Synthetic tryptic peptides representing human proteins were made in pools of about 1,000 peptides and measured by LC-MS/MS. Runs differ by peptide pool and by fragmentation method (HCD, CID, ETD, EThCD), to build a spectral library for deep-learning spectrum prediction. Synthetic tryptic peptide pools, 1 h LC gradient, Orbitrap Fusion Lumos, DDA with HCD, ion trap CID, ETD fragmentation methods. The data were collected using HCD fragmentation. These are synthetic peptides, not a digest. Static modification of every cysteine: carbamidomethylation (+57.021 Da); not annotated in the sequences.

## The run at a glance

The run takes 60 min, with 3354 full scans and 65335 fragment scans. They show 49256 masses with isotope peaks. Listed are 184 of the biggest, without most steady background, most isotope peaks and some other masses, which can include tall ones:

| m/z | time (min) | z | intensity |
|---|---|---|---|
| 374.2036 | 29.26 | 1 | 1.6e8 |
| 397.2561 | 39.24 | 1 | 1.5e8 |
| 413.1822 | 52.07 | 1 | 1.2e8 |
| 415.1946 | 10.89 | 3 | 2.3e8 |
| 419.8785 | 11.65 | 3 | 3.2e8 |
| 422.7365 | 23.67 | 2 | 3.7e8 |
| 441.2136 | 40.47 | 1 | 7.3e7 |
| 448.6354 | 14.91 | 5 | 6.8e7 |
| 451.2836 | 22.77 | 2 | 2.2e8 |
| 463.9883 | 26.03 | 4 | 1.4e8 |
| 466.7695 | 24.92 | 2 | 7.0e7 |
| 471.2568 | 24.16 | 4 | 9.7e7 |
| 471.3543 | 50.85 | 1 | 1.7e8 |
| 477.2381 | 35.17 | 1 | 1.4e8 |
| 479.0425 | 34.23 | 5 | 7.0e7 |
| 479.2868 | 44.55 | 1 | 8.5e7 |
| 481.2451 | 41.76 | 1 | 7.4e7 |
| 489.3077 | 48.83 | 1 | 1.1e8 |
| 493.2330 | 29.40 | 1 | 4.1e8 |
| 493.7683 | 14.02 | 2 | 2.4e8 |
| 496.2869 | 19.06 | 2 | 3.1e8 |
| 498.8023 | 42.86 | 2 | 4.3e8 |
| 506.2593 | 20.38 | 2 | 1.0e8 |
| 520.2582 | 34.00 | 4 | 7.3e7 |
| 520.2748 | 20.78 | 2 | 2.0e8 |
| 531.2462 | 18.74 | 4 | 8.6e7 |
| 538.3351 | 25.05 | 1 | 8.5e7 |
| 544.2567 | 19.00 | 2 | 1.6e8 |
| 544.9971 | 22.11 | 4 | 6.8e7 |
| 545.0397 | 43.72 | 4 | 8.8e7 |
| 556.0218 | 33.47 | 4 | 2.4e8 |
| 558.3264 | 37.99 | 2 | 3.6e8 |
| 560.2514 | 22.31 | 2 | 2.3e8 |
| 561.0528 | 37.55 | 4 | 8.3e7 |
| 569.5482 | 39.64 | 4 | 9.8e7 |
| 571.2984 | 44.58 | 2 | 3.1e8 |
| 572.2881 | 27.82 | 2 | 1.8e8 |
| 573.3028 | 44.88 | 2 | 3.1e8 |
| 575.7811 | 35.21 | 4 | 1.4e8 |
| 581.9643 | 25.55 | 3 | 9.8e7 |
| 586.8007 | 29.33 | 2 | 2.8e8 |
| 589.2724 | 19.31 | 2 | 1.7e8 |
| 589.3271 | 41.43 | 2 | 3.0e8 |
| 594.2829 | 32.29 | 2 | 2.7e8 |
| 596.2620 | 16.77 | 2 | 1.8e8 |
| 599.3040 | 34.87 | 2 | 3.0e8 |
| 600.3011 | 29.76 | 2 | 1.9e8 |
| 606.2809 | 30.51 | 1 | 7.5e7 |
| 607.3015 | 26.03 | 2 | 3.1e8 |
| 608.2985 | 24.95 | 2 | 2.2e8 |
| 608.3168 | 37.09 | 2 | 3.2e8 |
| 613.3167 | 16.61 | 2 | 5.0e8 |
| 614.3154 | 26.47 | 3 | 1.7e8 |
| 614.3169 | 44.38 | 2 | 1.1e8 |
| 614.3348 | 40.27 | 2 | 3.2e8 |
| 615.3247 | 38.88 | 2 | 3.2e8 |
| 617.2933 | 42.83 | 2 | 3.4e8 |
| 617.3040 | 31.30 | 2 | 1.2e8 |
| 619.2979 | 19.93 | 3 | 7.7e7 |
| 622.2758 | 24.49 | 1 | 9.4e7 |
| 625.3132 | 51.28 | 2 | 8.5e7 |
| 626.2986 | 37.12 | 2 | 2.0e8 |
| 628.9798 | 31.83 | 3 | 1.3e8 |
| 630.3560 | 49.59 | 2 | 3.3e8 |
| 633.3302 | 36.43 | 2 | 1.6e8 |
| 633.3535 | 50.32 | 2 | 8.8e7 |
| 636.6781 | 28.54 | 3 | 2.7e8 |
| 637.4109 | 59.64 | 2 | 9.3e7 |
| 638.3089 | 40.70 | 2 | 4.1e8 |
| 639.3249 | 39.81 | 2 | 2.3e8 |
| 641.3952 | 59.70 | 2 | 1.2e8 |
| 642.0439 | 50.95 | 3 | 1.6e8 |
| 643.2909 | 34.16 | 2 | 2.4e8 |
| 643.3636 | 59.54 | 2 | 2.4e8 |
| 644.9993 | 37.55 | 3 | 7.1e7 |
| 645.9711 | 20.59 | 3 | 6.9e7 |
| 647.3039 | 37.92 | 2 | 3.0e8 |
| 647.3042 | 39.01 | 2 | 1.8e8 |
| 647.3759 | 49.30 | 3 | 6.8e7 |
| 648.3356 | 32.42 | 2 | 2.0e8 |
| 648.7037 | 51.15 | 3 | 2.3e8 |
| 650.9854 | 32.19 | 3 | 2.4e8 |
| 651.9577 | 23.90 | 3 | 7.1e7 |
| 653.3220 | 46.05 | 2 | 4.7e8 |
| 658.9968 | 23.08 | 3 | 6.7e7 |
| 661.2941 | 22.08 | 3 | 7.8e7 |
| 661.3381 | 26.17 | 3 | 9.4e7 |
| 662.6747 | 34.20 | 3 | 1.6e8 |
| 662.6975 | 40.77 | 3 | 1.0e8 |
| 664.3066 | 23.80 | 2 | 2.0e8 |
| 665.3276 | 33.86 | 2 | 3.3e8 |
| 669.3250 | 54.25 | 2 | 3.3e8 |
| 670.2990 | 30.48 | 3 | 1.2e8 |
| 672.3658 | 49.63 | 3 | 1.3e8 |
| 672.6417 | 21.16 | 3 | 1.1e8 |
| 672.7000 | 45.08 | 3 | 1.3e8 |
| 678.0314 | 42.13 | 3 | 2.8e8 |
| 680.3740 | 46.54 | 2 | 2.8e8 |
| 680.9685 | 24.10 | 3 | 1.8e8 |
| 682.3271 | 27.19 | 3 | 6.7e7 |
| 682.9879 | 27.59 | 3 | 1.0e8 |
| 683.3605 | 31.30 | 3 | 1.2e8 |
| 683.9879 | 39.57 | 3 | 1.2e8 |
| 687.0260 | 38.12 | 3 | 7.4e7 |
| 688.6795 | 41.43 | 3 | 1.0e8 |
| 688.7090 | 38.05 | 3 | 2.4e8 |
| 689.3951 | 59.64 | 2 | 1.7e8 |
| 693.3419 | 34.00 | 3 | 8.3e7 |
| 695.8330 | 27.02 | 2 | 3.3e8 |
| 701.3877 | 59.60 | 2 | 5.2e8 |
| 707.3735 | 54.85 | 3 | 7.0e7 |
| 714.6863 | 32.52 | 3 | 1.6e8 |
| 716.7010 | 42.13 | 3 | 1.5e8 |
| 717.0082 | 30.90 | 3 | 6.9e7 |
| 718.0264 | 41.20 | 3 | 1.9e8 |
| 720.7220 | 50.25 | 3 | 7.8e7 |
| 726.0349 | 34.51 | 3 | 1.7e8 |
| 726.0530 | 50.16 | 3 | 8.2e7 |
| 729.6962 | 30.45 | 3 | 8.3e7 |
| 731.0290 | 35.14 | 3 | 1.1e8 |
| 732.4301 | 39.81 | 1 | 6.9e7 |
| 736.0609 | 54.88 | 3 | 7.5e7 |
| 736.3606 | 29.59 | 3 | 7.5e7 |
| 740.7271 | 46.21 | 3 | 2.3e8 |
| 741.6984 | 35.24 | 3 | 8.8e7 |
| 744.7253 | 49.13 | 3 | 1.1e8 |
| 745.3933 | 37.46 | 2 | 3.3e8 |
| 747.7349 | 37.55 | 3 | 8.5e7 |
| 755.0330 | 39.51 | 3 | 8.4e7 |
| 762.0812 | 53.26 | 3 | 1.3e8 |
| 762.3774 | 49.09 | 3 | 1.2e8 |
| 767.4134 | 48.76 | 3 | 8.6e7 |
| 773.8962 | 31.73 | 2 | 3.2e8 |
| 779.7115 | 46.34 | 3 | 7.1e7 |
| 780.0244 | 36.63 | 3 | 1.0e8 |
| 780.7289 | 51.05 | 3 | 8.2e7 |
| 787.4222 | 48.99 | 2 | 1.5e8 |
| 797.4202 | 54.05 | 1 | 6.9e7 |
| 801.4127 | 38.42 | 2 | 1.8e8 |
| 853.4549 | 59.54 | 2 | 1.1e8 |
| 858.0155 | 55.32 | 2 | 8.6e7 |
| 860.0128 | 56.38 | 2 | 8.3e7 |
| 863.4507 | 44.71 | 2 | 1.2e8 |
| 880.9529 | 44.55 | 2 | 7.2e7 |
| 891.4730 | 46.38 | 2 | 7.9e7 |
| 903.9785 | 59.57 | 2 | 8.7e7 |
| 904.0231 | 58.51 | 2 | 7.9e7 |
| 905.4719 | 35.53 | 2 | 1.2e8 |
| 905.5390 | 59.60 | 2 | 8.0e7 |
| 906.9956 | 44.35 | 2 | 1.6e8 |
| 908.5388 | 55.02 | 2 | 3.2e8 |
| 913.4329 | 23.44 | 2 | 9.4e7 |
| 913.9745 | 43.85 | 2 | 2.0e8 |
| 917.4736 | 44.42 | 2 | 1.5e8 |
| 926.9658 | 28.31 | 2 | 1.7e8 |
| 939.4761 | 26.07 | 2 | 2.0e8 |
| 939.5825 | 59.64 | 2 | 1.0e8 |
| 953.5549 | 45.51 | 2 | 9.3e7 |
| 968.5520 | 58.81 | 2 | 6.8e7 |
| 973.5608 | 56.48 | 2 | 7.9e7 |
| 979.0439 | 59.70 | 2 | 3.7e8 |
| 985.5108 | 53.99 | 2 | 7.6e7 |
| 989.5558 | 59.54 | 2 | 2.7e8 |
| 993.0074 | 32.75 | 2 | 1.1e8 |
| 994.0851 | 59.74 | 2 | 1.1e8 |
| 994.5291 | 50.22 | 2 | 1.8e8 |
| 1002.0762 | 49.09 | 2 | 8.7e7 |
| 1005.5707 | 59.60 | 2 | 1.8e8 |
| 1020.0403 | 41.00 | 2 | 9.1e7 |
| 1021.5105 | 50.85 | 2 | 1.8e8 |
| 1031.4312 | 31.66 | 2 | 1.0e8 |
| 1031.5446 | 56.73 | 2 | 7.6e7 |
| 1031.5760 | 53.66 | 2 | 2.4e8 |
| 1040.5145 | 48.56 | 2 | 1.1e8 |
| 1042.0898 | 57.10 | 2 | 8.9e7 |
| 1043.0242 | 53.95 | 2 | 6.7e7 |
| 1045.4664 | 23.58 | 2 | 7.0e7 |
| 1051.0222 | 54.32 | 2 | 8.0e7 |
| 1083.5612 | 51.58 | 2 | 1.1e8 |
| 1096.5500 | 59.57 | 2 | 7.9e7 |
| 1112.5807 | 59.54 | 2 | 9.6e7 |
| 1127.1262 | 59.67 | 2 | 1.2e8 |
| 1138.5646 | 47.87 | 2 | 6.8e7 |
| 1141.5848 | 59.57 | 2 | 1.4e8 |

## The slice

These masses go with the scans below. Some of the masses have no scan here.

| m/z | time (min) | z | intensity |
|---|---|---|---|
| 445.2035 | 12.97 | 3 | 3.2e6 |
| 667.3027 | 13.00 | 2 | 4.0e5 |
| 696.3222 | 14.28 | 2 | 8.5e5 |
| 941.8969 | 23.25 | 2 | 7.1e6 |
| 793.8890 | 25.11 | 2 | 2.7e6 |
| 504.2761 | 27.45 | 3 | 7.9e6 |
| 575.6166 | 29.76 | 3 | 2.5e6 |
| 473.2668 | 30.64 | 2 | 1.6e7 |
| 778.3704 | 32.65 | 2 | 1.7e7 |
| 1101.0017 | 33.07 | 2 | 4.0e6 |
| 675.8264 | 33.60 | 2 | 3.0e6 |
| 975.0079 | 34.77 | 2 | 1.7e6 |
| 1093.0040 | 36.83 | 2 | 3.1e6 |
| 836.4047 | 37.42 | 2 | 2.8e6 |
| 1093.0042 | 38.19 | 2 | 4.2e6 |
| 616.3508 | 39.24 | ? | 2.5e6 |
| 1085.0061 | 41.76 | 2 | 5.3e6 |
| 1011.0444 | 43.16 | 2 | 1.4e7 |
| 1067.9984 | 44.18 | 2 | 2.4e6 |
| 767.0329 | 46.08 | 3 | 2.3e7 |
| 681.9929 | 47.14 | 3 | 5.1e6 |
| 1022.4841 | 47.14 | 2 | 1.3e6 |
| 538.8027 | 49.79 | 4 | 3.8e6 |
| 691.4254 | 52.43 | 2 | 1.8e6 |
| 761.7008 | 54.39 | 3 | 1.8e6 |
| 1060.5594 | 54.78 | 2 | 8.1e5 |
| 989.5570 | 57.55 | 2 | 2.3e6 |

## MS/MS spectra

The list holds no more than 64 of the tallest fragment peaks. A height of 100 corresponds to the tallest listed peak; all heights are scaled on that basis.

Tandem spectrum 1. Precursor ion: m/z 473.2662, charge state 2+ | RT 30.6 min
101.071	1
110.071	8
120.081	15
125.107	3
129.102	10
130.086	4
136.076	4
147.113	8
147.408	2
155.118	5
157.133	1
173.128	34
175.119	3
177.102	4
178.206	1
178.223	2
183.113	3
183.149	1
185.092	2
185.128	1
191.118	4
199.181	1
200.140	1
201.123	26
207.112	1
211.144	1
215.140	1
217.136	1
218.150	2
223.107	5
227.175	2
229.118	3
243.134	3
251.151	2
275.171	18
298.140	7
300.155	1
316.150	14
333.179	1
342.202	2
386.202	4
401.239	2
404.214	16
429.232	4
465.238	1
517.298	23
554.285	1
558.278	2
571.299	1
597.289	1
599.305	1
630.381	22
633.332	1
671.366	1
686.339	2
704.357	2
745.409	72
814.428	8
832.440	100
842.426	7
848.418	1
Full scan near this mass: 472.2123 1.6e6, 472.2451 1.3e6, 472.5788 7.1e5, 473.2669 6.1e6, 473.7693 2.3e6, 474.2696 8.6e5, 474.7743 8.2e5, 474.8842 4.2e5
Peptide: LSDLLEGAK
Probability: 0.99
Peak labels:
* 832.44 = y8
* 745.41 = y7
* 173.13 = a2
* 201.12 = b2
* 517.30 = y5
* 630.38 = y6
* 275.17 = y3
* 404.21 = y4
* 316.15 = b3
* 129.10 = y1-H2O
* 147.11 = y1
* 814.43 = y8-H2O
* 298.14 = b3-H2O
* 386.20 = y4-H2O
* 130.09 = y1-NH3
* 429.23 = b4
* 229.12 = int. DL
* 243.13 = int. LE
* 183.11 = b2-H2O
* 218.15 = y2
* 401.24 = a4
* 342.20 = int. DLL
* 227.18 = int. LL
* 199.18 = int. LL-CO
* 200.14 = y2-H2O
* 300.16 = int. LEG
* 215.14 = int. LE-CO
* 671.37 = b6

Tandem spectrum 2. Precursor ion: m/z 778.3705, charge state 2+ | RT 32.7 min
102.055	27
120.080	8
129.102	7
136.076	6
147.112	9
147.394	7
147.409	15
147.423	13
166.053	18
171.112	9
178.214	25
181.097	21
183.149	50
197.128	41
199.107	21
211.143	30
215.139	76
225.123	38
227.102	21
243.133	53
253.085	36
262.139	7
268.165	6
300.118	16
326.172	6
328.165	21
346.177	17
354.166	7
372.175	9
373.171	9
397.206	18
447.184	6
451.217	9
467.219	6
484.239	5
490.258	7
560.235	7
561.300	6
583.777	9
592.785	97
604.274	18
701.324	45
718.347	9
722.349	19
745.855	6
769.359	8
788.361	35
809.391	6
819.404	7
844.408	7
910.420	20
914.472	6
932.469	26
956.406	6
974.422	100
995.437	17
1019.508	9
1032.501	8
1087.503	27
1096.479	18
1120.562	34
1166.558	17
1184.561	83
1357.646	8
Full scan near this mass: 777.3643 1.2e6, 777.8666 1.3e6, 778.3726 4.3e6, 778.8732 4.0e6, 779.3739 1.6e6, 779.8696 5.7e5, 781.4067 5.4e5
Peptide: ELEPLGESPHTLSM[Oxidation]
Probability: 0.99
Peak labels:
* 974.42 = y9
* 592.79 = y11^2+
* 1184.56 = y11
* 215.14 = a2
* 243.13 = b2
* 183.15 = int. PL-CO
* 701.32 = y6
* 225.12 = b2-H2O
* 253.09 = y2
* 788.36 = y7
* 1120.56 = y11-CH4SO
* 211.14 = int. PL
* 102.06 = a1
* 1087.50 = y10
* 227.10 = int. EP
* 199.11 = int. EP-CO
* 910.42 = y9-CH4SO
* 604.27 = y5
* 166.05 = y1
* 397.21 = int. EPLG
* 1166.56 = y11-H2O
* 372.18 = b3
* 451.22 = b4-H2O
* 171.11 = int. LG
* 583.78 = y11-H2O^2+
* 769.36 = precursor-H2O^2+
* 354.17 = b3-H2O
* 956.41 = y9-H2O
* 467.22 = y4
* 268.17 = int. PLG
* 484.24 = int. PLGES

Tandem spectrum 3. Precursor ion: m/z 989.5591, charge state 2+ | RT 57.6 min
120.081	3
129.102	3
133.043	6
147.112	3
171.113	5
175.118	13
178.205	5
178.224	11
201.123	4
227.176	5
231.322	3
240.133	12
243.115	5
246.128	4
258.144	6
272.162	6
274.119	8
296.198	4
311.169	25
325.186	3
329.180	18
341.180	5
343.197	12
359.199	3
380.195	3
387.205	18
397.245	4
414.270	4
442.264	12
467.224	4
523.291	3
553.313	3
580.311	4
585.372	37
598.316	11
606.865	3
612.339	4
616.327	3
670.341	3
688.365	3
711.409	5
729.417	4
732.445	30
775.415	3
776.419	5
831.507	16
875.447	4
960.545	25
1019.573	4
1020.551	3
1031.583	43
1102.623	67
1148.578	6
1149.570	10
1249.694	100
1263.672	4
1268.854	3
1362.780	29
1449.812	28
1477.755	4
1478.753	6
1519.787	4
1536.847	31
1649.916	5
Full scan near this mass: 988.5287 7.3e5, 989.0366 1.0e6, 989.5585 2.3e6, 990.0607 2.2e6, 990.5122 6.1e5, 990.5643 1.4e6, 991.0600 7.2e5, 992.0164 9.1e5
Peptide: AVSALSSLFAAEVFPTVIR
Probability: 0.99
Peak labels:
* 1249.69 = y11
* 1102.62 = y10
* 1031.58 = y9
* 585.37 = y5
* 1536.85 = y14
* 732.45 = y6
* 1362.78 = y12
* 1449.81 = y13
* 311.17 = b4-H2O
* 960.55 = y8
* 329.18 = b4
* 831.51 = y7
* 175.12 = y1
* 442.26 = b5
* 240.13 = b3-H2O
* 598.32 = b7-H2O
* 258.14 = b3
* 272.16 = int. SAL
* 1649.92 = y15
* 711.41 = b8-H2O
* 171.11 = b2
* 729.42 = b8
* 201.12 = int. LS
* 414.27 = a5
* 1519.79 = y14-NH3
* 616.33 = b7
* 120.08 = imm. F

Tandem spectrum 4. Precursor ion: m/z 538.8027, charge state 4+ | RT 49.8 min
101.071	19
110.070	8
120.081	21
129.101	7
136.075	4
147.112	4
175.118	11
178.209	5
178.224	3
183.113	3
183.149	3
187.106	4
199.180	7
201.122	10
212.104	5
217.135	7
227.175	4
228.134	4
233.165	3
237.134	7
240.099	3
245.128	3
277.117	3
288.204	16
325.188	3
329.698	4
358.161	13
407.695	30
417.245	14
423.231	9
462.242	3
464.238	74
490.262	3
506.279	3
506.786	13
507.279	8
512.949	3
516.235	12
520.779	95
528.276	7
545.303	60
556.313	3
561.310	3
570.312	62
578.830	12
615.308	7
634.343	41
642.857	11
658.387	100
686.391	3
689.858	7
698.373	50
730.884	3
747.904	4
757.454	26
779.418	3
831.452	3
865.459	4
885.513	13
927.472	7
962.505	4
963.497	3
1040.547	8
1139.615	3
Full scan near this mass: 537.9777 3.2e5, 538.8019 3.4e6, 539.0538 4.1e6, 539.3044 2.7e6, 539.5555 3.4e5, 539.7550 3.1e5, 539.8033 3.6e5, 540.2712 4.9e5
Peptide: HVEPDHVLIVQQVLQELR
Probability: 0.99
Peak labels:
* 658.39 = y5
* 520.78 = b9^2+
* 464.24 = b8^2+
* 570.31 = b10^2+
* 545.30 = y4
* 698.37 = b12^2+
* 634.34 = b11^2+
* 407.70 = b7^2+
* 757.45 = y6
* 101.07 = imm. Q
* 288.20 = y2
* 417.25 = y3
* 885.51 = y7
* 358.16 = b6^2+
* 175.12 = y1
* 423.23 = b11^3+
* 1040.55 = b9
* 110.07 = imm. H
* 528.28 = y4-NH3
* 199.18 = int. LI-CO
* 689.86 = b12-NH3^2+
* 927.47 = b8
* 237.13 = b2
* 747.90 = b13^2+
* 227.18 = int. LI
* 329.70 = y5^2+
* 228.13 = int. VQ
* 561.31 = b10-H2O^2+
* 1139.62 = b10

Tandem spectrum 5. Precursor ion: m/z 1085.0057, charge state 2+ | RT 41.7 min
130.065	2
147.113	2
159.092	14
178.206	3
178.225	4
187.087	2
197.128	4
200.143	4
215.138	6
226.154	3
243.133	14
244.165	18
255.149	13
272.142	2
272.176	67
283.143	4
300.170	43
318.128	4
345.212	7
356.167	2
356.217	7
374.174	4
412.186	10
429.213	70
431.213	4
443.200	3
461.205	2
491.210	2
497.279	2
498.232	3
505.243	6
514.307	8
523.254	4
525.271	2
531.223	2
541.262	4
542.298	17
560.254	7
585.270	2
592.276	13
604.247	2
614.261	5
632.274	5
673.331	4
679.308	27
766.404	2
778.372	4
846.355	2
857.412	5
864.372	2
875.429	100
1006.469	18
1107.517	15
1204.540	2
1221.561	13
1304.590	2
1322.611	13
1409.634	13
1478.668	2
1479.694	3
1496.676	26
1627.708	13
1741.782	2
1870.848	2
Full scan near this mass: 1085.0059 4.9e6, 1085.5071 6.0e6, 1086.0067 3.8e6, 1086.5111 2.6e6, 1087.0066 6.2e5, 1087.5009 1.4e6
Peptide: WIEIMSSTNTMPVSSCTPK
Probability: 0.99
Peak labels:
* 875.43 = y8
* 429.21 = b3
* 272.18 = a2
* 300.17 = b2
* 679.31 = y6
* 1496.68 = y14
* 1006.47 = y9
* 244.17 = y2
* 542.30 = b4
* 1107.52 = y10
* 243.13 = int. IE
* 159.09 = imm. W
* 592.28 = y5
* 1322.61 = y12
* 1627.71 = y15
* 1221.56 = y11
* 1409.63 = y13
* 514.31 = a4
* 345.21 = y3
* 356.22 = int. IEI
* 215.14 = int. IE-CO
* 505.24 = y4
* 632.27 = int. PVSSCT
* 857.41 = y8-H2O
* 673.33 = b5
* 374.17 = int. EIM
* 197.13 = int. PV
* 778.37 = y7
* 226.15 = y2-H2O
* 1479.69 = y14-H2O iso1
* 531.22 = int. PVSSC
* 1304.59 = y12-H2O
* 1204.54 = y11-NH3
* 461.21 = int. EIMS
* 1478.67 = y14-H2O
* 356.17 = int. EIM-H2O
* 147.11 = y1

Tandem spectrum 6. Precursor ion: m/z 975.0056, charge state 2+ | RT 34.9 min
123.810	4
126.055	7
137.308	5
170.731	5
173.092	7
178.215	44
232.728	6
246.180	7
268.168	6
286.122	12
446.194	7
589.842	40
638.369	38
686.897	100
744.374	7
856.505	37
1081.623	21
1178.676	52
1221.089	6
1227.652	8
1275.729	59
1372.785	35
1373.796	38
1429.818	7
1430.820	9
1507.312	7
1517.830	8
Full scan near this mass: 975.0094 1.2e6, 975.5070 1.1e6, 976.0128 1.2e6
Peptide: MTAESGPPPPQPEVLATVK
Probability: 0.90
Peak labels:
* 686.90 = y13^2+
* 1275.73 = y12
* 1178.68 = y11
* 589.84 = y11^2+
* 638.37 = y12^2+
* 1373.80 = y13 iso1
* 856.51 = y8
* 1372.79 = y13
* 1081.62 = y10
* 286.12 = b3-H2O
* 1430.82 = y14 iso1
* 1429.82 = y14
* 173.09 = int. TA
* 246.18 = y2

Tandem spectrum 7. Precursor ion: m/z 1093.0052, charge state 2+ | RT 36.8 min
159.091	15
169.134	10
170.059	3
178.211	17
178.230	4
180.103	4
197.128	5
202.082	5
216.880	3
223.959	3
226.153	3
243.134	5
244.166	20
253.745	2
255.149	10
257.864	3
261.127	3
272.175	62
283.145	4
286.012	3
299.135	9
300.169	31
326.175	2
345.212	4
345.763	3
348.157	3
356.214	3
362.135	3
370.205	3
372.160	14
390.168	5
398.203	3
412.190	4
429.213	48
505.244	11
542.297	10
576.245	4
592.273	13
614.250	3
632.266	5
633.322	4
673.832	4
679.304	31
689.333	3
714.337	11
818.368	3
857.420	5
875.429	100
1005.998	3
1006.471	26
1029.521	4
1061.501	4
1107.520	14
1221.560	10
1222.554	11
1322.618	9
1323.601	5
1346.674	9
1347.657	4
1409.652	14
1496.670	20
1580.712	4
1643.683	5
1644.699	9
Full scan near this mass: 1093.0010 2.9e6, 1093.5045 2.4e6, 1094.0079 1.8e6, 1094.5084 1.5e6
Compared with scan 5, this peptide measures about 16.00 Da heavier. Shared peaks include that scan's y6, y8, y9, y10, y11, y12, y13 and y14. Moved by the same mass: scan 5's b5 to 689.33.
Peptide: WIEIM[Oxidation]SSTNTMPVSSCTPK
Probability: 0.99
Peak labels:
* 875.43 = y8
* 272.18 = a2
* 429.21 = b3
* 679.30 = y6
* 300.17 = b2
* 1006.47 = y9
* 1496.67 = y14
* 244.17 = y2
* 159.09 = imm. W
* 372.16 = int. EIM[Oxidation]-H2O
* 1107.52 = y10
* 1409.65 = y13
* 592.27 = y5
* 1222.55 = y11 iso1
* 505.24 = y4
* 169.13 = int. PV-CO
* 1221.56 = y11
* 542.30 = b4
* 1322.62 = y12
* 1323.60 = y12 iso1
* 632.27 = int. PVSSCT
* 197.13 = int. PV
* 857.42 = y8-H2O
* 390.17 = int. EIM[Oxidation]
* 243.13 = int. IE
* 345.21 = y3
* 261.13 = int. IM[Oxidation]
* 348.16 = int. IM[Oxidation]S
* 689.33 = b5
* 226.15 = y2-H2O
* 356.21 = int. IEI

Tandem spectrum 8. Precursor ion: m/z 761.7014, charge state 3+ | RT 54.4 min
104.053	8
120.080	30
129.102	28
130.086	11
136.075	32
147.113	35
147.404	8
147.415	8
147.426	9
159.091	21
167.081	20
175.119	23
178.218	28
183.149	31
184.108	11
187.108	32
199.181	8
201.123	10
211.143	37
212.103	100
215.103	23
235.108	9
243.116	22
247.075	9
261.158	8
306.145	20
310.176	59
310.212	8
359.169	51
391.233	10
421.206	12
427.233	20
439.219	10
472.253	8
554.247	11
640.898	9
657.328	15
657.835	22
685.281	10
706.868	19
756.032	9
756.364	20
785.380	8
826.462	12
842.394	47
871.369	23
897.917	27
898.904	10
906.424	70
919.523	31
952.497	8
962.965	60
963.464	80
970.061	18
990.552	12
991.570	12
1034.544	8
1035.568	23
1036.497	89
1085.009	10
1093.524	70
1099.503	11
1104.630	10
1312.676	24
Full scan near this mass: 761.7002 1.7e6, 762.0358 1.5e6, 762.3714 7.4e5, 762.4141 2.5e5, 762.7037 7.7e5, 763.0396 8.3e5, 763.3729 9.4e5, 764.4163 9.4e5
Peptide: PNFLQNTARAAEVWMDEYK
Probability: 0.99
Peak labels:
* 212.10 = b2
* 1036.50 = y17^2+
* 963.46 = y16^2+ iso1
* 906.42 = y15^2+
* 1093.52 = y18^2+
* 962.97 = y16^2+
* 310.18 = y2
* 359.17 = b3
* 842.39 = y14^2+
* 147.11 = y1
* 136.08 = imm. Y
* 120.08 = imm. F
* 129.10 = y1-H2O
* 897.92 = y15-NH3^2+
* 871.37 = y6
* 657.84 = b12^2+ iso1
* 159.09 = imm. W
* 756.36 = precursor-NH3^3+ iso1
* 706.87 = b13^2+
* 657.33 = b12^2+
* 421.21 = y3-H2O
* 554.25 = y4
* 130.09 = y1-NH3
* 184.11 = a2
* 685.28 = y5
* 1085.01 = y18-NH3^2+
* 439.22 = y3
* 756.03 = precursor-NH3^3+
* 247.08 = int. MD
* 785.38 = y13^2+
* 104.05 = imm. M
* 472.25 = b4
* 261.16 = int. FL

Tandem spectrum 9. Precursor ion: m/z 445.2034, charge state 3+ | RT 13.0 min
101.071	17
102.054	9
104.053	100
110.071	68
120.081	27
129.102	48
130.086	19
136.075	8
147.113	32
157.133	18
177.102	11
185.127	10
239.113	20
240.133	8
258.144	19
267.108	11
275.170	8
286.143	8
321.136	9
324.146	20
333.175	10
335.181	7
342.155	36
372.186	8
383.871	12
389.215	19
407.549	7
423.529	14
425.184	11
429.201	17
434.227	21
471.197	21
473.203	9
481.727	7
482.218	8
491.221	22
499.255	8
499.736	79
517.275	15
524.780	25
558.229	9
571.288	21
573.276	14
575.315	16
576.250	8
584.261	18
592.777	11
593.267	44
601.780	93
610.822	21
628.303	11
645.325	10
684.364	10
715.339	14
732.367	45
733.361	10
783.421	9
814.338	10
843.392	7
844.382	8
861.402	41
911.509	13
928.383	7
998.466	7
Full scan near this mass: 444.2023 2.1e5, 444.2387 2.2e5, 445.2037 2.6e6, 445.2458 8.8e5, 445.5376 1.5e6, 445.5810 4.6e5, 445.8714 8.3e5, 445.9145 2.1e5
Peptide: MGFHESQQNQK
Probability: 0.99
Peak labels:
* 104.05 = imm. M
* 601.78 = y10^2+
* 499.74 = y8^2+
* 110.07 = imm. H
* 129.10 = y1-H2O
* 732.37 = y6
* 593.27 = y10-NH3^2+
* 861.40 = y7
* 342.16 = int. GFH
* 147.11 = y1
* 120.08 = imm. F
* 491.22 = y8-NH3^2+
* 471.20 = int. GFHE
* 239.11 = int. HE-CO
* 389.22 = y3
* 130.09 = y1-NH3
* 258.14 = y2-NH3
* 101.07 = imm. Q
* 517.28 = y4
* 715.34 = y6-NH3
* 573.28 = y9^2+
* 592.78 = y10-H2O^2+
* 267.11 = int. HE
* 628.30 = y5-NH3
* 645.33 = y5
* 733.36 = y6 iso1
* 473.20 = b4
* 102.05 = imm. E
* 275.17 = y2
* 372.19 = y3-NH3
* 844.38 = y7-NH3
* 928.38 = b8-NH3
* 843.39 = y7-H2O
* 998.47 = y8

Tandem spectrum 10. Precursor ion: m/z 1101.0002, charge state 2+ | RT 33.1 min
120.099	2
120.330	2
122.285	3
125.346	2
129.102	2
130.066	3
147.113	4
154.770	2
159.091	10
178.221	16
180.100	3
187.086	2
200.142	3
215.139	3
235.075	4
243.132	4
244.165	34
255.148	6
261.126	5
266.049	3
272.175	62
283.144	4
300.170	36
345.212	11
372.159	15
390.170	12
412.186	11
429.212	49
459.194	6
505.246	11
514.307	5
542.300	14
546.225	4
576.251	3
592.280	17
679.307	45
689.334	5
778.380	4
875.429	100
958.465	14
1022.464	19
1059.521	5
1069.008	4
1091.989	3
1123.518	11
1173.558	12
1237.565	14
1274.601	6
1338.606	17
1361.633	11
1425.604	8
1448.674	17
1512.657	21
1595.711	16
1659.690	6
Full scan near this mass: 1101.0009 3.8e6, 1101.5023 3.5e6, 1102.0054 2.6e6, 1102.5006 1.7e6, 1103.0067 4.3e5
Compared with scan 7, this peptide measures about 15.99 Da heavier. Shared peaks include scan 7's b4, b5, y2, y3, y4, y5, y6 and y8. Shifted by that mass: that scan's y9 to 1022.46, y10 to 1123.52, y11 to 1237.57, y12 to 1338.61, y14 to 1512.66.
Peptide: WIEIM[Oxidation]SSTNTM[Oxidation]PVSSCTPK
Probability: 0.99
Peak labels:
* 875.43 = y8
* 272.18 = a2
* 429.21 = b3
* 679.31 = y6
* 300.17 = b2
* 244.17 = y2
* 1512.66 = y14
* 1022.46 = y9
* 1448.67 = y14-CH4SO
* 1338.61 = y12
* 592.28 = y5
* 1595.71 = y15-CH4SO
* 372.16 = int. EIM[Oxidation]-H2O
* 958.47 = y9-CH4SO
* 1237.57 = y11
* 542.30 = b4
* 1173.56 = y11-CH4SO
* 390.17 = int. EIM[Oxidation]
* 1123.52 = y10
* 505.25 = y4
* 1361.63 = y13-CH4SO
* 345.21 = y3
* 159.09 = imm. W
* 1425.60 = y13
* 1274.60 = y12-CH4SO
* 1659.69 = y15
* 261.13 = int. IM[Oxidation]
* 689.33 = b5
* 514.31 = a4
* 1059.52 = y10-CH4SO
* 243.13 = int. IE
* 235.08 = int. M[Oxidation]S
* 1069.01 = precursor-CH4SO^2+
* 147.11 = y1
* 778.38 = y7
* 1091.99 = precursor-H2O^2+
* 215.14 = int. IE-CO
* 129.10 = y1-H2O

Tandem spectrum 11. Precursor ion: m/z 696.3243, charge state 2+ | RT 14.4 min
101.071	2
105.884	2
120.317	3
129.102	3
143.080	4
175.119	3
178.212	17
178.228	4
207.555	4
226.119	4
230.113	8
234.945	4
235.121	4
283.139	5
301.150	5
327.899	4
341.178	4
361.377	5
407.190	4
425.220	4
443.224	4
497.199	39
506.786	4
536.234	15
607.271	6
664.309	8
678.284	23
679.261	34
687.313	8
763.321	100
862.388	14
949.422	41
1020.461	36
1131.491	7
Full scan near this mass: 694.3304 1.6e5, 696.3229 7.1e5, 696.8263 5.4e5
Peptide: AATQASVPDDSSSR
Probability: 0.90
Peak labels:
* 763.32 = y7
* 949.42 = y9
* 1020.46 = y10
* 862.39 = y8
* 230.11 = int. TQ
* 687.31 = precursor-H2O^2+
* 1131.49 = y11-NH3
* 283.14 = int. ATQ-H2O
* 301.15 = int. ATQ
* 443.22 = b5
* 226.12 = b3-H2O
* 425.22 = b5-H2O
* 143.08 = b2
* 175.12 = y1
* 101.07 = imm. Q

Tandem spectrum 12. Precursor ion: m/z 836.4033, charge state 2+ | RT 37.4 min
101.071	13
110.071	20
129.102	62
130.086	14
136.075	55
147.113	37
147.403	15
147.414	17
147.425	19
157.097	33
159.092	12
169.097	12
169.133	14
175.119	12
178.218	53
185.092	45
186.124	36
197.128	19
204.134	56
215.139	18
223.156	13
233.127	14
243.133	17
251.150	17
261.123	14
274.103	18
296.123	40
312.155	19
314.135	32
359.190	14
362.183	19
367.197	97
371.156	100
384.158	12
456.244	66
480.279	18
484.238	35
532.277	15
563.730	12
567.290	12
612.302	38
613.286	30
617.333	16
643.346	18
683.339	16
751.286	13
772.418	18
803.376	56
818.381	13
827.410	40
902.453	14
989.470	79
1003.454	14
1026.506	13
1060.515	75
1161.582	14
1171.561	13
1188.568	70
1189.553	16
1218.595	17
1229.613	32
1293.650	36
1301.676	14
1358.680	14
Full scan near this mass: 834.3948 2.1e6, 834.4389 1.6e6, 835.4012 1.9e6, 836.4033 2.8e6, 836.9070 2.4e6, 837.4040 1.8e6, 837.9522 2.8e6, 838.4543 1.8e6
Peptide: PSEGIQASVCYLYGK
Probability: 0.99
Peak labels:
* 371.16 = b4
* 367.20 = y3
* 989.47 = y8
* 1060.52 = y9
* 1188.57 = y10
* 456.24 = a5
* 129.10 = y1-H2O
* 803.38 = y6
* 204.13 = y2
* 136.08 = imm. Y
* 185.09 = b2
* 827.41 = precursor-H2O^2+
* 296.12 = b3-H2O
* 612.30 = b6
* 147.11 = y1
* 186.12 = y2-H2O
* 484.24 = b5
* 157.10 = a2
* 314.14 = b3
* 480.28 = y4
* 643.35 = y5
* 274.10 = int. SEG
* 1189.55 = y10 iso1
* 683.34 = b7
* 1301.68 = y11
* 902.45 = y7
* 130.09 = y1-NH3
* 1358.68 = y12
* 1171.56 = y10-NH3
* 101.07 = imm. Q

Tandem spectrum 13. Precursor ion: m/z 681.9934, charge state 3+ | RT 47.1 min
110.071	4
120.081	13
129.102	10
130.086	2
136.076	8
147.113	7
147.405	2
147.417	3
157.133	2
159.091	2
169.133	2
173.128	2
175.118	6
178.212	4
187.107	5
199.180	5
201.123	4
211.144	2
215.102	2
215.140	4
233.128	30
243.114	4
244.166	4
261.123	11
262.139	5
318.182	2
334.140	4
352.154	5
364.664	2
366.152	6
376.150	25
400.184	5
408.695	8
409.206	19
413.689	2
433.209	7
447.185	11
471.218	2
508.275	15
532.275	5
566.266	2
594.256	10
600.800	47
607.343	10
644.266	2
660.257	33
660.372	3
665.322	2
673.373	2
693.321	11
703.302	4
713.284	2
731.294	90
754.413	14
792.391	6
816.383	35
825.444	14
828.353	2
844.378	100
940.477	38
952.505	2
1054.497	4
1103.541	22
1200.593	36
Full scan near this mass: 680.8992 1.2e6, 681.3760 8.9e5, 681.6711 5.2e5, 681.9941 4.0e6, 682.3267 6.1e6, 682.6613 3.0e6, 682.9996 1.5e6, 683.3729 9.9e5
Peptide: SGRDEDALPYDAFVVFDK
Probability: 0.99
Peak labels:
* 844.38 = b8
* 731.29 = b7
* 600.80 = y10^2+
* 940.48 = y8
* 1200.59 = y10
* 816.38 = a8
* 660.26 = b6
* 233.13 = int. PY-CO
* 376.15 = int. PYD
* 1103.54 = y9
* 409.21 = y3
* 508.28 = y4
* 825.44 = y7
* 754.41 = y6
* 120.08 = imm. F
* 261.12 = int. PY
* 693.32 = int. PYDAFV
* 447.19 = int. PYDA
* 607.34 = y5
* 129.10 = y1-H2O
* 594.26 = int. PYDAF
* 136.08 = imm. Y
* 147.11 = y1
* 433.21 = int. DAFV
* 366.15 = b7^2+
* 262.14 = y2
* 703.30 = a7
* 334.14 = int. DAF
* 130.09 = y1-NH3
* 471.22 = b9^2+
* 413.69 = b8-H2O^2+
* 211.14 = int. LP
* 713.28 = b7-H2O
* 318.18 = int. AFV

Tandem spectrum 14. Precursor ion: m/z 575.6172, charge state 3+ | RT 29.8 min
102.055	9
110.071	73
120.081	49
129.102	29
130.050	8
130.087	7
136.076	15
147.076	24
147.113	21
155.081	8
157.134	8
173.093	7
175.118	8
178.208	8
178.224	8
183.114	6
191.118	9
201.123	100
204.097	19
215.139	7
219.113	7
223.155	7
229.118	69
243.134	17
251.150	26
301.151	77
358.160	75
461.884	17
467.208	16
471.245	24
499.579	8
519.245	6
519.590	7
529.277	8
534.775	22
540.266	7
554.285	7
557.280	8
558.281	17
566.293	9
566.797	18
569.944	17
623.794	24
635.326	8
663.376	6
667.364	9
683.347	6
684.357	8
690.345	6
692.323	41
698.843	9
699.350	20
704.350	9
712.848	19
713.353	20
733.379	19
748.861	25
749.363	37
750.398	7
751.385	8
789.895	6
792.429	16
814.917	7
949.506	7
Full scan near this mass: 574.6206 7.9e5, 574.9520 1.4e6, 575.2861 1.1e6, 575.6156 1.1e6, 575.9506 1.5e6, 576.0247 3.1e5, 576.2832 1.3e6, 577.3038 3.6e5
Peptide: DILHLAEHQETHPGQ
Probability: 0.99
Peak labels:
* 201.12 = a2
* 301.15 = y3
* 110.07 = imm. H
* 229.12 = b2
* 692.32 = y12^2+
* 749.36 = y13^2+ iso1
* 251.15 = int. LH
* 748.86 = y13^2+
* 623.79 = y11^2+
* 147.08 = y1
* 713.35 = b12^2+ iso1
* 204.10 = y2
* 712.85 = b12^2+
* 461.88 = y12^3+
* 569.94 = precursor-NH3^3+
* 792.43 = b7
* 467.21 = y8^2+
* 102.06 = imm. E
* 499.58 = y13^3+
* 155.08 = int. PG
* 130.05 = y1-NH3
* 529.28 = b9^2+
* 223.16 = int. LH-CO
* 663.38 = b6
* 789.90 = b14^2+

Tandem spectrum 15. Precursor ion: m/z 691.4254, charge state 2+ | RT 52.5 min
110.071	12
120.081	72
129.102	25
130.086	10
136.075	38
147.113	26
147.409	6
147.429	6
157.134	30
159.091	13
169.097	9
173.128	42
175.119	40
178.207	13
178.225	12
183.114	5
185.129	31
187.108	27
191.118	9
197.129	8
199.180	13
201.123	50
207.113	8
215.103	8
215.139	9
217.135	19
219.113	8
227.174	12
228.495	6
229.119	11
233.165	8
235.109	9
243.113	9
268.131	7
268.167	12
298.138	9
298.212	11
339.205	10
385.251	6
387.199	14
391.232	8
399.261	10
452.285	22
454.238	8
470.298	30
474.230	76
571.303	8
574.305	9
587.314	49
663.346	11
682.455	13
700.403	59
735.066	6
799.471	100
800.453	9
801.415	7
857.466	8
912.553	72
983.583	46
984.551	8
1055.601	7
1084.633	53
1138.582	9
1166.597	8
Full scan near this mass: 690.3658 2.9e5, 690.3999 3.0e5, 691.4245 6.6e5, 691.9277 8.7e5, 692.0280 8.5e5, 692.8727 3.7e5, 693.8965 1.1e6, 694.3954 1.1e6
Peptide: ALLTAIVILSPDR
Probability: 0.99
Peak labels:
* 799.47 = y7
* 474.23 = y4
* 912.55 = y8
* 700.40 = y6
* 1084.63 = y10
* 201.12 = int. LS
* 587.31 = y5
* 983.58 = y9
* 173.13 = int. LS-CO
* 175.12 = y1
* 185.13 = b2
* 470.30 = b5
* 157.13 = a2
* 452.29 = b5-H2O
* 387.20 = y3
* 682.46 = b7
* 199.18 = int. LL-CO
* 227.17 = int. LL
* 298.21 = b3
* 399.26 = b4
* 215.14 = int. LT
* 197.13 = int. LT-H2O
* 391.23 = y7-H2O^2+
* 385.25 = int. TAIV
* 183.11 = int. LS-H2O

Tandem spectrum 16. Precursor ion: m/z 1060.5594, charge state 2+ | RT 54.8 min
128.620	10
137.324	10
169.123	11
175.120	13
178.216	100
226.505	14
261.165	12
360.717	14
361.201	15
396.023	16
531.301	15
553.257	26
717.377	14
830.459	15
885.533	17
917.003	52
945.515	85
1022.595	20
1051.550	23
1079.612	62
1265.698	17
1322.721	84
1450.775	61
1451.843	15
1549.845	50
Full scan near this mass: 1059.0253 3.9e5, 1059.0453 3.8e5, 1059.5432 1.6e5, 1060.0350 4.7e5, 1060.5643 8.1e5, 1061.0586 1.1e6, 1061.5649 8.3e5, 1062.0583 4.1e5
Peptide: TEGPSVVQGWGHLLQAVWR
Probability: 0.99
Peak labels:
* 945.52 = y17^2+
* 1322.72 = y11
* 1079.61 = y9
* 1450.78 = y12
* 917.00 = y16^2+
* 1549.85 = y13
* 1051.55 = precursor-H2O^2+
* 1022.60 = y8
* 1265.70 = y10
* 885.53 = y7
* 531.30 = y4
* 361.20 = y2
* 717.38 = y12-NH3^2+
* 175.12 = y1

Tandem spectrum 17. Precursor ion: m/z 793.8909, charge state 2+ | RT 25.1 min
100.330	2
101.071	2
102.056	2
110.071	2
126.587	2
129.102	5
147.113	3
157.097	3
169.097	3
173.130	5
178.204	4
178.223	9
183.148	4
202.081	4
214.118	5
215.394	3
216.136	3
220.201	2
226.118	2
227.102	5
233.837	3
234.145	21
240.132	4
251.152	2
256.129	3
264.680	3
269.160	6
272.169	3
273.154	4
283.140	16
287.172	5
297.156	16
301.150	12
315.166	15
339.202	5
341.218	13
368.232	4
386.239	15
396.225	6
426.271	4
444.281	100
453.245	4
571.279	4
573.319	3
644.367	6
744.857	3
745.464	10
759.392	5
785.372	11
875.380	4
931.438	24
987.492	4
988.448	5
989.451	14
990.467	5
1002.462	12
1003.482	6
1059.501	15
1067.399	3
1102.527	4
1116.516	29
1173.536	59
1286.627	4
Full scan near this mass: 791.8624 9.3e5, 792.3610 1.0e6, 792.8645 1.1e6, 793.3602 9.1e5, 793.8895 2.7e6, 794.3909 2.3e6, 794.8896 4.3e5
Peptide: VGGSLGGGAGDDAEPLSK
Probability: 0.99
Peak labels:
* 444.28 = y4
* 1173.54 = y13
* 1116.52 = y12
* 931.44 = y9
* 234.15 = y2
* 283.14 = b4-H2O
* 1059.50 = y11
* 315.17 = int. GGSL
* 301.15 = b4
* 785.37 = precursor-NH3^2+
* 396.23 = b5-H2O
* 644.37 = y6
* 214.12 = b3
* 759.39 = y7
* 129.10 = a2
* 227.10 = int. EP
* 202.08 = int. GGS
* 1286.63 = y14
* 426.27 = y4-H2O
* 453.25 = b6-H2O
* 273.15 = a4
* 573.32 = y5
* 147.11 = y1
* 157.10 = b2
* 216.14 = y2-H2O
* 102.06 = imm. E

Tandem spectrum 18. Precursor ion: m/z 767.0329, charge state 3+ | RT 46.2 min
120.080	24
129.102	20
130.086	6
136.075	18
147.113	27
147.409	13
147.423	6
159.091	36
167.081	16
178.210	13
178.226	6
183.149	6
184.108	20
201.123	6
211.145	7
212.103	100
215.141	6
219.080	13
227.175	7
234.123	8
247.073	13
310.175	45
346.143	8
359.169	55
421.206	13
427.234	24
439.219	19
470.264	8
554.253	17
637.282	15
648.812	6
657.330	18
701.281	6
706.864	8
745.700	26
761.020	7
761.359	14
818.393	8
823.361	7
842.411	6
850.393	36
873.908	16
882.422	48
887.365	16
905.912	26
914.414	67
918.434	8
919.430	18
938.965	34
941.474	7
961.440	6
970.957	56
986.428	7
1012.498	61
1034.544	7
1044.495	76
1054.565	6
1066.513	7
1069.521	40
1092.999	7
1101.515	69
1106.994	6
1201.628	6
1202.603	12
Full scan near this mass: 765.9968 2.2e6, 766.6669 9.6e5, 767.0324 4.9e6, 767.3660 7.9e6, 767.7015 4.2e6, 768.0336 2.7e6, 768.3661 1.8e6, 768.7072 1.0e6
Against scan 8, the neutral mass is about 15.99 Da heavier. The peaks in common include scan 8's b2, b3, b12^2+, b13^2+, y1, y2, y3 and y4. Shifted by that mass, divided by the ion's charge: scan 8's y5 to 701.28, y6 to 887.37, y14^2+ to 850.39, y15^2+ to 914.41, y16^2+ to 970.96.
Peptide: PNFLQNTARAAEVWM[Oxidation]DEYK
Probability: 0.99
Peak labels:
* 212.10 = b2
* 1044.50 = y17^2+
* 1101.52 = y18^2+
* 914.41 = y15^2+
* 1012.50 = y17-CH4SO^2+
* 970.96 = y16^2+
* 359.17 = b3
* 882.42 = y15-CH4SO^2+
* 310.18 = y2
* 1069.52 = y18-CH4SO^2+
* 850.39 = y14^2+
* 159.09 = imm. W
* 938.97 = y16-CH4SO^2+
* 147.11 = y1
* 745.70 = precursor-CH4SO^3+
* 905.91 = y15-NH3^2+
* 120.08 = imm. F
* 129.10 = y1-H2O
* 184.11 = a2
* 439.22 = y3
* 136.08 = imm. Y
* 657.33 = b12^2+
* 554.25 = y4
* 887.37 = y6
* 637.28 = y5-CH4SO
* 761.36 = precursor-NH3^3+
* 421.21 = y3-H2O
* 818.39 = y14-CH4SO^2+
* 706.86 = b13^2+
* 761.02 = precursor-H2O^3+
* 1093.00 = y18-NH3^2+
* 823.36 = y6-CH4SO
* 986.43 = y7
* 130.09 = y1-NH3
* 701.28 = y5
* 648.81 = b12-NH3^2+

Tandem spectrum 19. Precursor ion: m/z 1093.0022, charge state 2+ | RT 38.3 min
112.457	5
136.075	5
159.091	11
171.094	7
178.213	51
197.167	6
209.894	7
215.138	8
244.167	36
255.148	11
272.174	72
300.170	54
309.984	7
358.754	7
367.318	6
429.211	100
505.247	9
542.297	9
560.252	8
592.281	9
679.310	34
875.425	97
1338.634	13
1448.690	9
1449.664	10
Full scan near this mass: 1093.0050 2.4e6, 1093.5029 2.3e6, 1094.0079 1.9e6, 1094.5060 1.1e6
Same precursor as scan 7, but 2 min later. A modification may sit on another residue here, which would move the fragments between the two sites. Recurring here: scan 7's b2, b3, b4, y2, y4, y5, y6 and y8.
Peptide: WIEIMSSTNTM[Oxidation]PVSSCTPK
Probability: 0.90
Also possible: WIEIM[Oxidation]SSTNTMPVSSCTPK 0.10
Same sequence; the site is what is uncertain.
Peak labels under the best match:
* 429.21 = b3
* 875.43 = y8
* 272.17 = a2
* 300.17 = b2
* 244.17 = y2
* 679.31 = y6
* 1338.63 = y12
* 159.09 = imm. W
* 505.25 = y4
* 592.28 = y5
* 1448.69 = y14-CH4SO
* 542.30 = b4

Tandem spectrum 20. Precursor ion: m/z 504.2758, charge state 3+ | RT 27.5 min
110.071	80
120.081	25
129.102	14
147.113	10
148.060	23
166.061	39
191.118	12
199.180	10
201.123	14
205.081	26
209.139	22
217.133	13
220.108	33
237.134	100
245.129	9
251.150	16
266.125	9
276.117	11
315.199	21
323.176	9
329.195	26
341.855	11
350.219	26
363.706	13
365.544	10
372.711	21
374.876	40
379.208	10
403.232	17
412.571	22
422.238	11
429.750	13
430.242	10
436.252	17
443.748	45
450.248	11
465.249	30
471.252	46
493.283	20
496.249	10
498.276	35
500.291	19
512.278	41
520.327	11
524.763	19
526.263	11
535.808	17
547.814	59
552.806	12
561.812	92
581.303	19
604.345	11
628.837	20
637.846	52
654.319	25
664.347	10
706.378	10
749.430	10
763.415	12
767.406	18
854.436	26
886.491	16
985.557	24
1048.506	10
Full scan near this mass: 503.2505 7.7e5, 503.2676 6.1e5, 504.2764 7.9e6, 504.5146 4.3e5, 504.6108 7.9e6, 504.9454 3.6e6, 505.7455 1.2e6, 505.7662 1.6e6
Peptide: VHLIGHSLGAHLAGE
Probability: 0.99
Peak labels:
* 237.13 = b2
* 561.81 = b11^2+
* 110.07 = imm. H
* 637.85 = y13^2+
* 471.25 = y14^3+
* 498.28 = precursor-H2O^3+
* 854.44 = y9
* 205.08 = y2
* 350.22 = b3
* 329.20 = b6^2+
* 654.32 = y7
* 985.56 = b10
* 148.06 = y1
* 209.14 = a2
* 372.71 = b7^2+
* 493.28 = b10^2+
* 628.84 = y13-H2O^2+
* 524.76 = y11^2+
* 581.30 = y12^2+
* 767.41 = y8
* 251.15 = int. HL
* 201.12 = int. SL
* 363.71 = b7-H2O^2+
* 552.81 = b11-H2O^2+
* 520.33 = b5
* 276.12 = y3
* 526.26 = y5
* 1048.51 = y11
* 379.21 = int. LGAH
* 496.25 = y10^2+
* 706.38 = y14^2+
* 266.13 = int. GAH

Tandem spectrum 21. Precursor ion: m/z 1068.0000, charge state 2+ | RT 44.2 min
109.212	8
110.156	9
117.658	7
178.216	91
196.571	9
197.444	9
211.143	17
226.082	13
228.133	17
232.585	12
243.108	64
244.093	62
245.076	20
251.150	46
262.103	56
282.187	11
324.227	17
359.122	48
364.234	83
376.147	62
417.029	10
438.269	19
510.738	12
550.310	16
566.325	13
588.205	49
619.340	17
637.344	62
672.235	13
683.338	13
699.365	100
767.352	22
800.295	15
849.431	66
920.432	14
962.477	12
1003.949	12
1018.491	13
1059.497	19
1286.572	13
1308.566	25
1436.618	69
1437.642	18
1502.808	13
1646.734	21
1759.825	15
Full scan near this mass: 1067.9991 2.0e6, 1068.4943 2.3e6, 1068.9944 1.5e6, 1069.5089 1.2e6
Peptide: LHLWSPDPCSDQPLLNQD
Probability: 0.99
Peak labels:
* 699.37 = y6
* 364.23 = b3
* 1436.62 = b12
* 849.43 = b7
* 243.11 = int. NQ
* 637.34 = b5
* 376.15 = y3
* 244.09 = y2-H2O
* 262.10 = y2
* 588.21 = int. PCSDQ
* 359.12 = y3-NH3
* 251.15 = b2
* 1308.57 = b11
* 767.35 = b13^2+
* 1646.73 = b14
* 245.08 = y2-NH3
* 438.27 = int. PLLN
* 1059.50 = precursor-NH3^2+
* 1437.64 = b12 iso1
* 211.14 = int. PL
* 228.13 = int. LN
* 619.34 = b5-H2O
* 324.23 = int. PLL
* 550.31 = b4
* 1759.83 = b15
* 566.33 = int. PLLNQ
* 672.24 = int. PDPCSD
* 1286.57 = y11

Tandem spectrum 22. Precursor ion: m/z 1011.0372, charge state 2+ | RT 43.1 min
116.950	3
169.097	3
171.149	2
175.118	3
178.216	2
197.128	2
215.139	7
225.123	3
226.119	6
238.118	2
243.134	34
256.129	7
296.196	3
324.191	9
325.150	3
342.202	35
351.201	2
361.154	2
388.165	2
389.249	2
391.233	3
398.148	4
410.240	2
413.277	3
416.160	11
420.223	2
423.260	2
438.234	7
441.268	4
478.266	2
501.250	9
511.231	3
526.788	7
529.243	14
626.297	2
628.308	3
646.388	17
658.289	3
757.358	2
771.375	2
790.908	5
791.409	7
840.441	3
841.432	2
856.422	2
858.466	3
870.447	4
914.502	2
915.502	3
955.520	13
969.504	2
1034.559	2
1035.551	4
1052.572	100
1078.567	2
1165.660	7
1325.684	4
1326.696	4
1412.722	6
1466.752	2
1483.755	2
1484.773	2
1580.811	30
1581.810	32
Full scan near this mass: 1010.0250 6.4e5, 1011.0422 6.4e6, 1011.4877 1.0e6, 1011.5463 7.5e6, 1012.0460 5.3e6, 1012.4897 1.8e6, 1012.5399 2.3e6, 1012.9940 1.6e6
Peptide: ELVVPASCLPPPDSAVTLR
Probability: 0.99
Peak labels:
* 1052.57 = y10
* 342.20 = b3
* 243.13 = b2
* 1581.81 = y15 iso1
* 1580.81 = y15
* 646.39 = y6
* 529.24 = int. PASCL
* 955.52 = y9
* 416.16 = int. PASC
* 324.19 = b3-H2O
* 1165.66 = y11
* 215.14 = a2
* 526.79 = y10^2+
* 791.41 = y15^2+ iso1
* 256.13 = int. PAS
* 1412.72 = y13
* 790.91 = y15^2+
* 441.27 = b4
* 1326.70 = y12 iso1
* 1035.55 = y10-NH3
* 1325.68 = y12
* 296.20 = int. VVP
* 858.47 = y8
* 225.12 = b2-H2O
* 840.44 = y16^2+
* 169.10 = int. PA
* 413.28 = a4
* 175.12 = y1
* 1484.77 = y14 iso1
* 389.25 = y3
* 626.30 = int. PASCLP
* 969.50 = b9
* 423.26 = b4-H2O
* 238.12 = int. PAS-H2O
* 361.15 = int. SCL
* 1034.56 = y10-H2O
* 478.27 = y9^2+
* 841.43 = y8-NH3
* 1483.76 = y14
* 197.13 = int. VP
* 856.42 = b8

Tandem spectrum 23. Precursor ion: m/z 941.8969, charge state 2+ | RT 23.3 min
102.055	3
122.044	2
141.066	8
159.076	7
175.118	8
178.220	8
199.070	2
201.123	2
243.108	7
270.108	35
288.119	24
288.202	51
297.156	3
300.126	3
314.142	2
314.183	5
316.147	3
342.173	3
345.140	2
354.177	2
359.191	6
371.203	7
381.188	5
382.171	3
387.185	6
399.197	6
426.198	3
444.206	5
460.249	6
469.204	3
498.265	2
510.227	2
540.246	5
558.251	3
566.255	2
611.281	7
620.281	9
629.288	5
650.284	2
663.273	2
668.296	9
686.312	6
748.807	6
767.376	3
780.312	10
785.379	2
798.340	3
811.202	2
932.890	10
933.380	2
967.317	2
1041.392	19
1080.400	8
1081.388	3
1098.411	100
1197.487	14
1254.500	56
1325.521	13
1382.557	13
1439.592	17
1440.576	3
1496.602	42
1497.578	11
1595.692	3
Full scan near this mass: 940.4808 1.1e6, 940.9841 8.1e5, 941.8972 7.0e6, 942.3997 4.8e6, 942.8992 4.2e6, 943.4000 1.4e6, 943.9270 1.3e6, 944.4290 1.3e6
Peptide: ASEVGGGAGVGTCCCGDLR
Probability: 0.99
Peak labels:
* 1098.41 = y9
* 1254.50 = y11
* 288.20 = y2
* 1496.60 = y15
* 270.11 = b3-H2O
* 288.12 = b3
* 1041.39 = y8
* 1439.59 = y14
* 1197.49 = y10
* 1382.56 = y13
* 780.31 = y6
* 932.89 = precursor-H2O^2+
* 668.30 = b9-H2O
* 620.28 = y5
* 141.07 = b2-H2O
* 1080.40 = y9-H2O
* 175.12 = y1
* 243.11 = int. GGGA
* 159.08 = b2
* 611.28 = b8-H2O
* 686.31 = b9
* 460.25 = y4
* 387.19 = b4
* 748.81 = y15^2+
* 359.19 = a4
* 540.25 = b7-H2O
* 629.29 = b8
* 444.21 = b5
* 1081.39 = y9-NH3
* 798.34 = y16^2+
* 102.06 = imm. E
* 426.20 = b5-H2O
* 558.25 = b7
* 316.15 = int. SEV
* 1440.58 = y14 iso1
* 663.27 = y12^2+
* 785.38 = b10
* 933.38 = precursor-NH3^2+

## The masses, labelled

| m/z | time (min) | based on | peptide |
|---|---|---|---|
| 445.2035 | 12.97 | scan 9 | MGFHESQQNQK |
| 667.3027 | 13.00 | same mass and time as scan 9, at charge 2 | MGFHESQQNQK |
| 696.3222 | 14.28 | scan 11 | AATQASVPDDSSSR |
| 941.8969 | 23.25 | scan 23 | ASEVGGGAGVGTCCCGDLR |
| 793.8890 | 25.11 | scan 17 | VGGSLGGGAGDDAEPLSK |
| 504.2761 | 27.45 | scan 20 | VHLIGHSLGAHLAGE |
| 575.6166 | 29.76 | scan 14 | DILHLAEHQETHPGQ |
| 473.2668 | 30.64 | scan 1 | LSDLLEGAK |
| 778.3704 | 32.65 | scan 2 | ELEPLGESPHTLSM[Oxidation] |
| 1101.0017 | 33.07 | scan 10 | WIEIM[Oxidation]SSTNTM[Oxidation]PVSSCTPK |
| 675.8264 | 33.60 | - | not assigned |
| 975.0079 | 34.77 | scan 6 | MTAESGPPPPQPEVLATVK |
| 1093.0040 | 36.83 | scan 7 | WIEIM[Oxidation]SSTNTMPVSSCTPK |
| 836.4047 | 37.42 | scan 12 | PSEGIQASVCYLYGK |
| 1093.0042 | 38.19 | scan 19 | WIEIMSSTNTM[Oxidation]PVSSCTPK (site uncertain) |
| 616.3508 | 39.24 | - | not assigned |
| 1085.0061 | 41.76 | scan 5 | WIEIMSSTNTMPVSSCTPK |
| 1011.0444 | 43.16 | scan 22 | ELVVPASCLPPPDSAVTLR |
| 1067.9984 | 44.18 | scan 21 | LHLWSPDPCSDQPLLNQD |
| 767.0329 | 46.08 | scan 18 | PNFLQNTARAAEVWM[Oxidation]DEYK |
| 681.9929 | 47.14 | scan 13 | SGRDEDALPYDAFVVFDK |
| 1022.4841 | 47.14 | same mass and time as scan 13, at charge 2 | SGRDEDALPYDAFVVFDK |
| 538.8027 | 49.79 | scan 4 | HVEPDHVLIVQQVLQELR |
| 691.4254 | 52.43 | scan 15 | ALLTAIVILSPDR |
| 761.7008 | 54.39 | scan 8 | PNFLQNTARAAEVWMDEYK |
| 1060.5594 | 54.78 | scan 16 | TEGPSVVQGWGHLLQAVWR |
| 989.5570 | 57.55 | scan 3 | AVSALSSLFAAEVFPTVIR |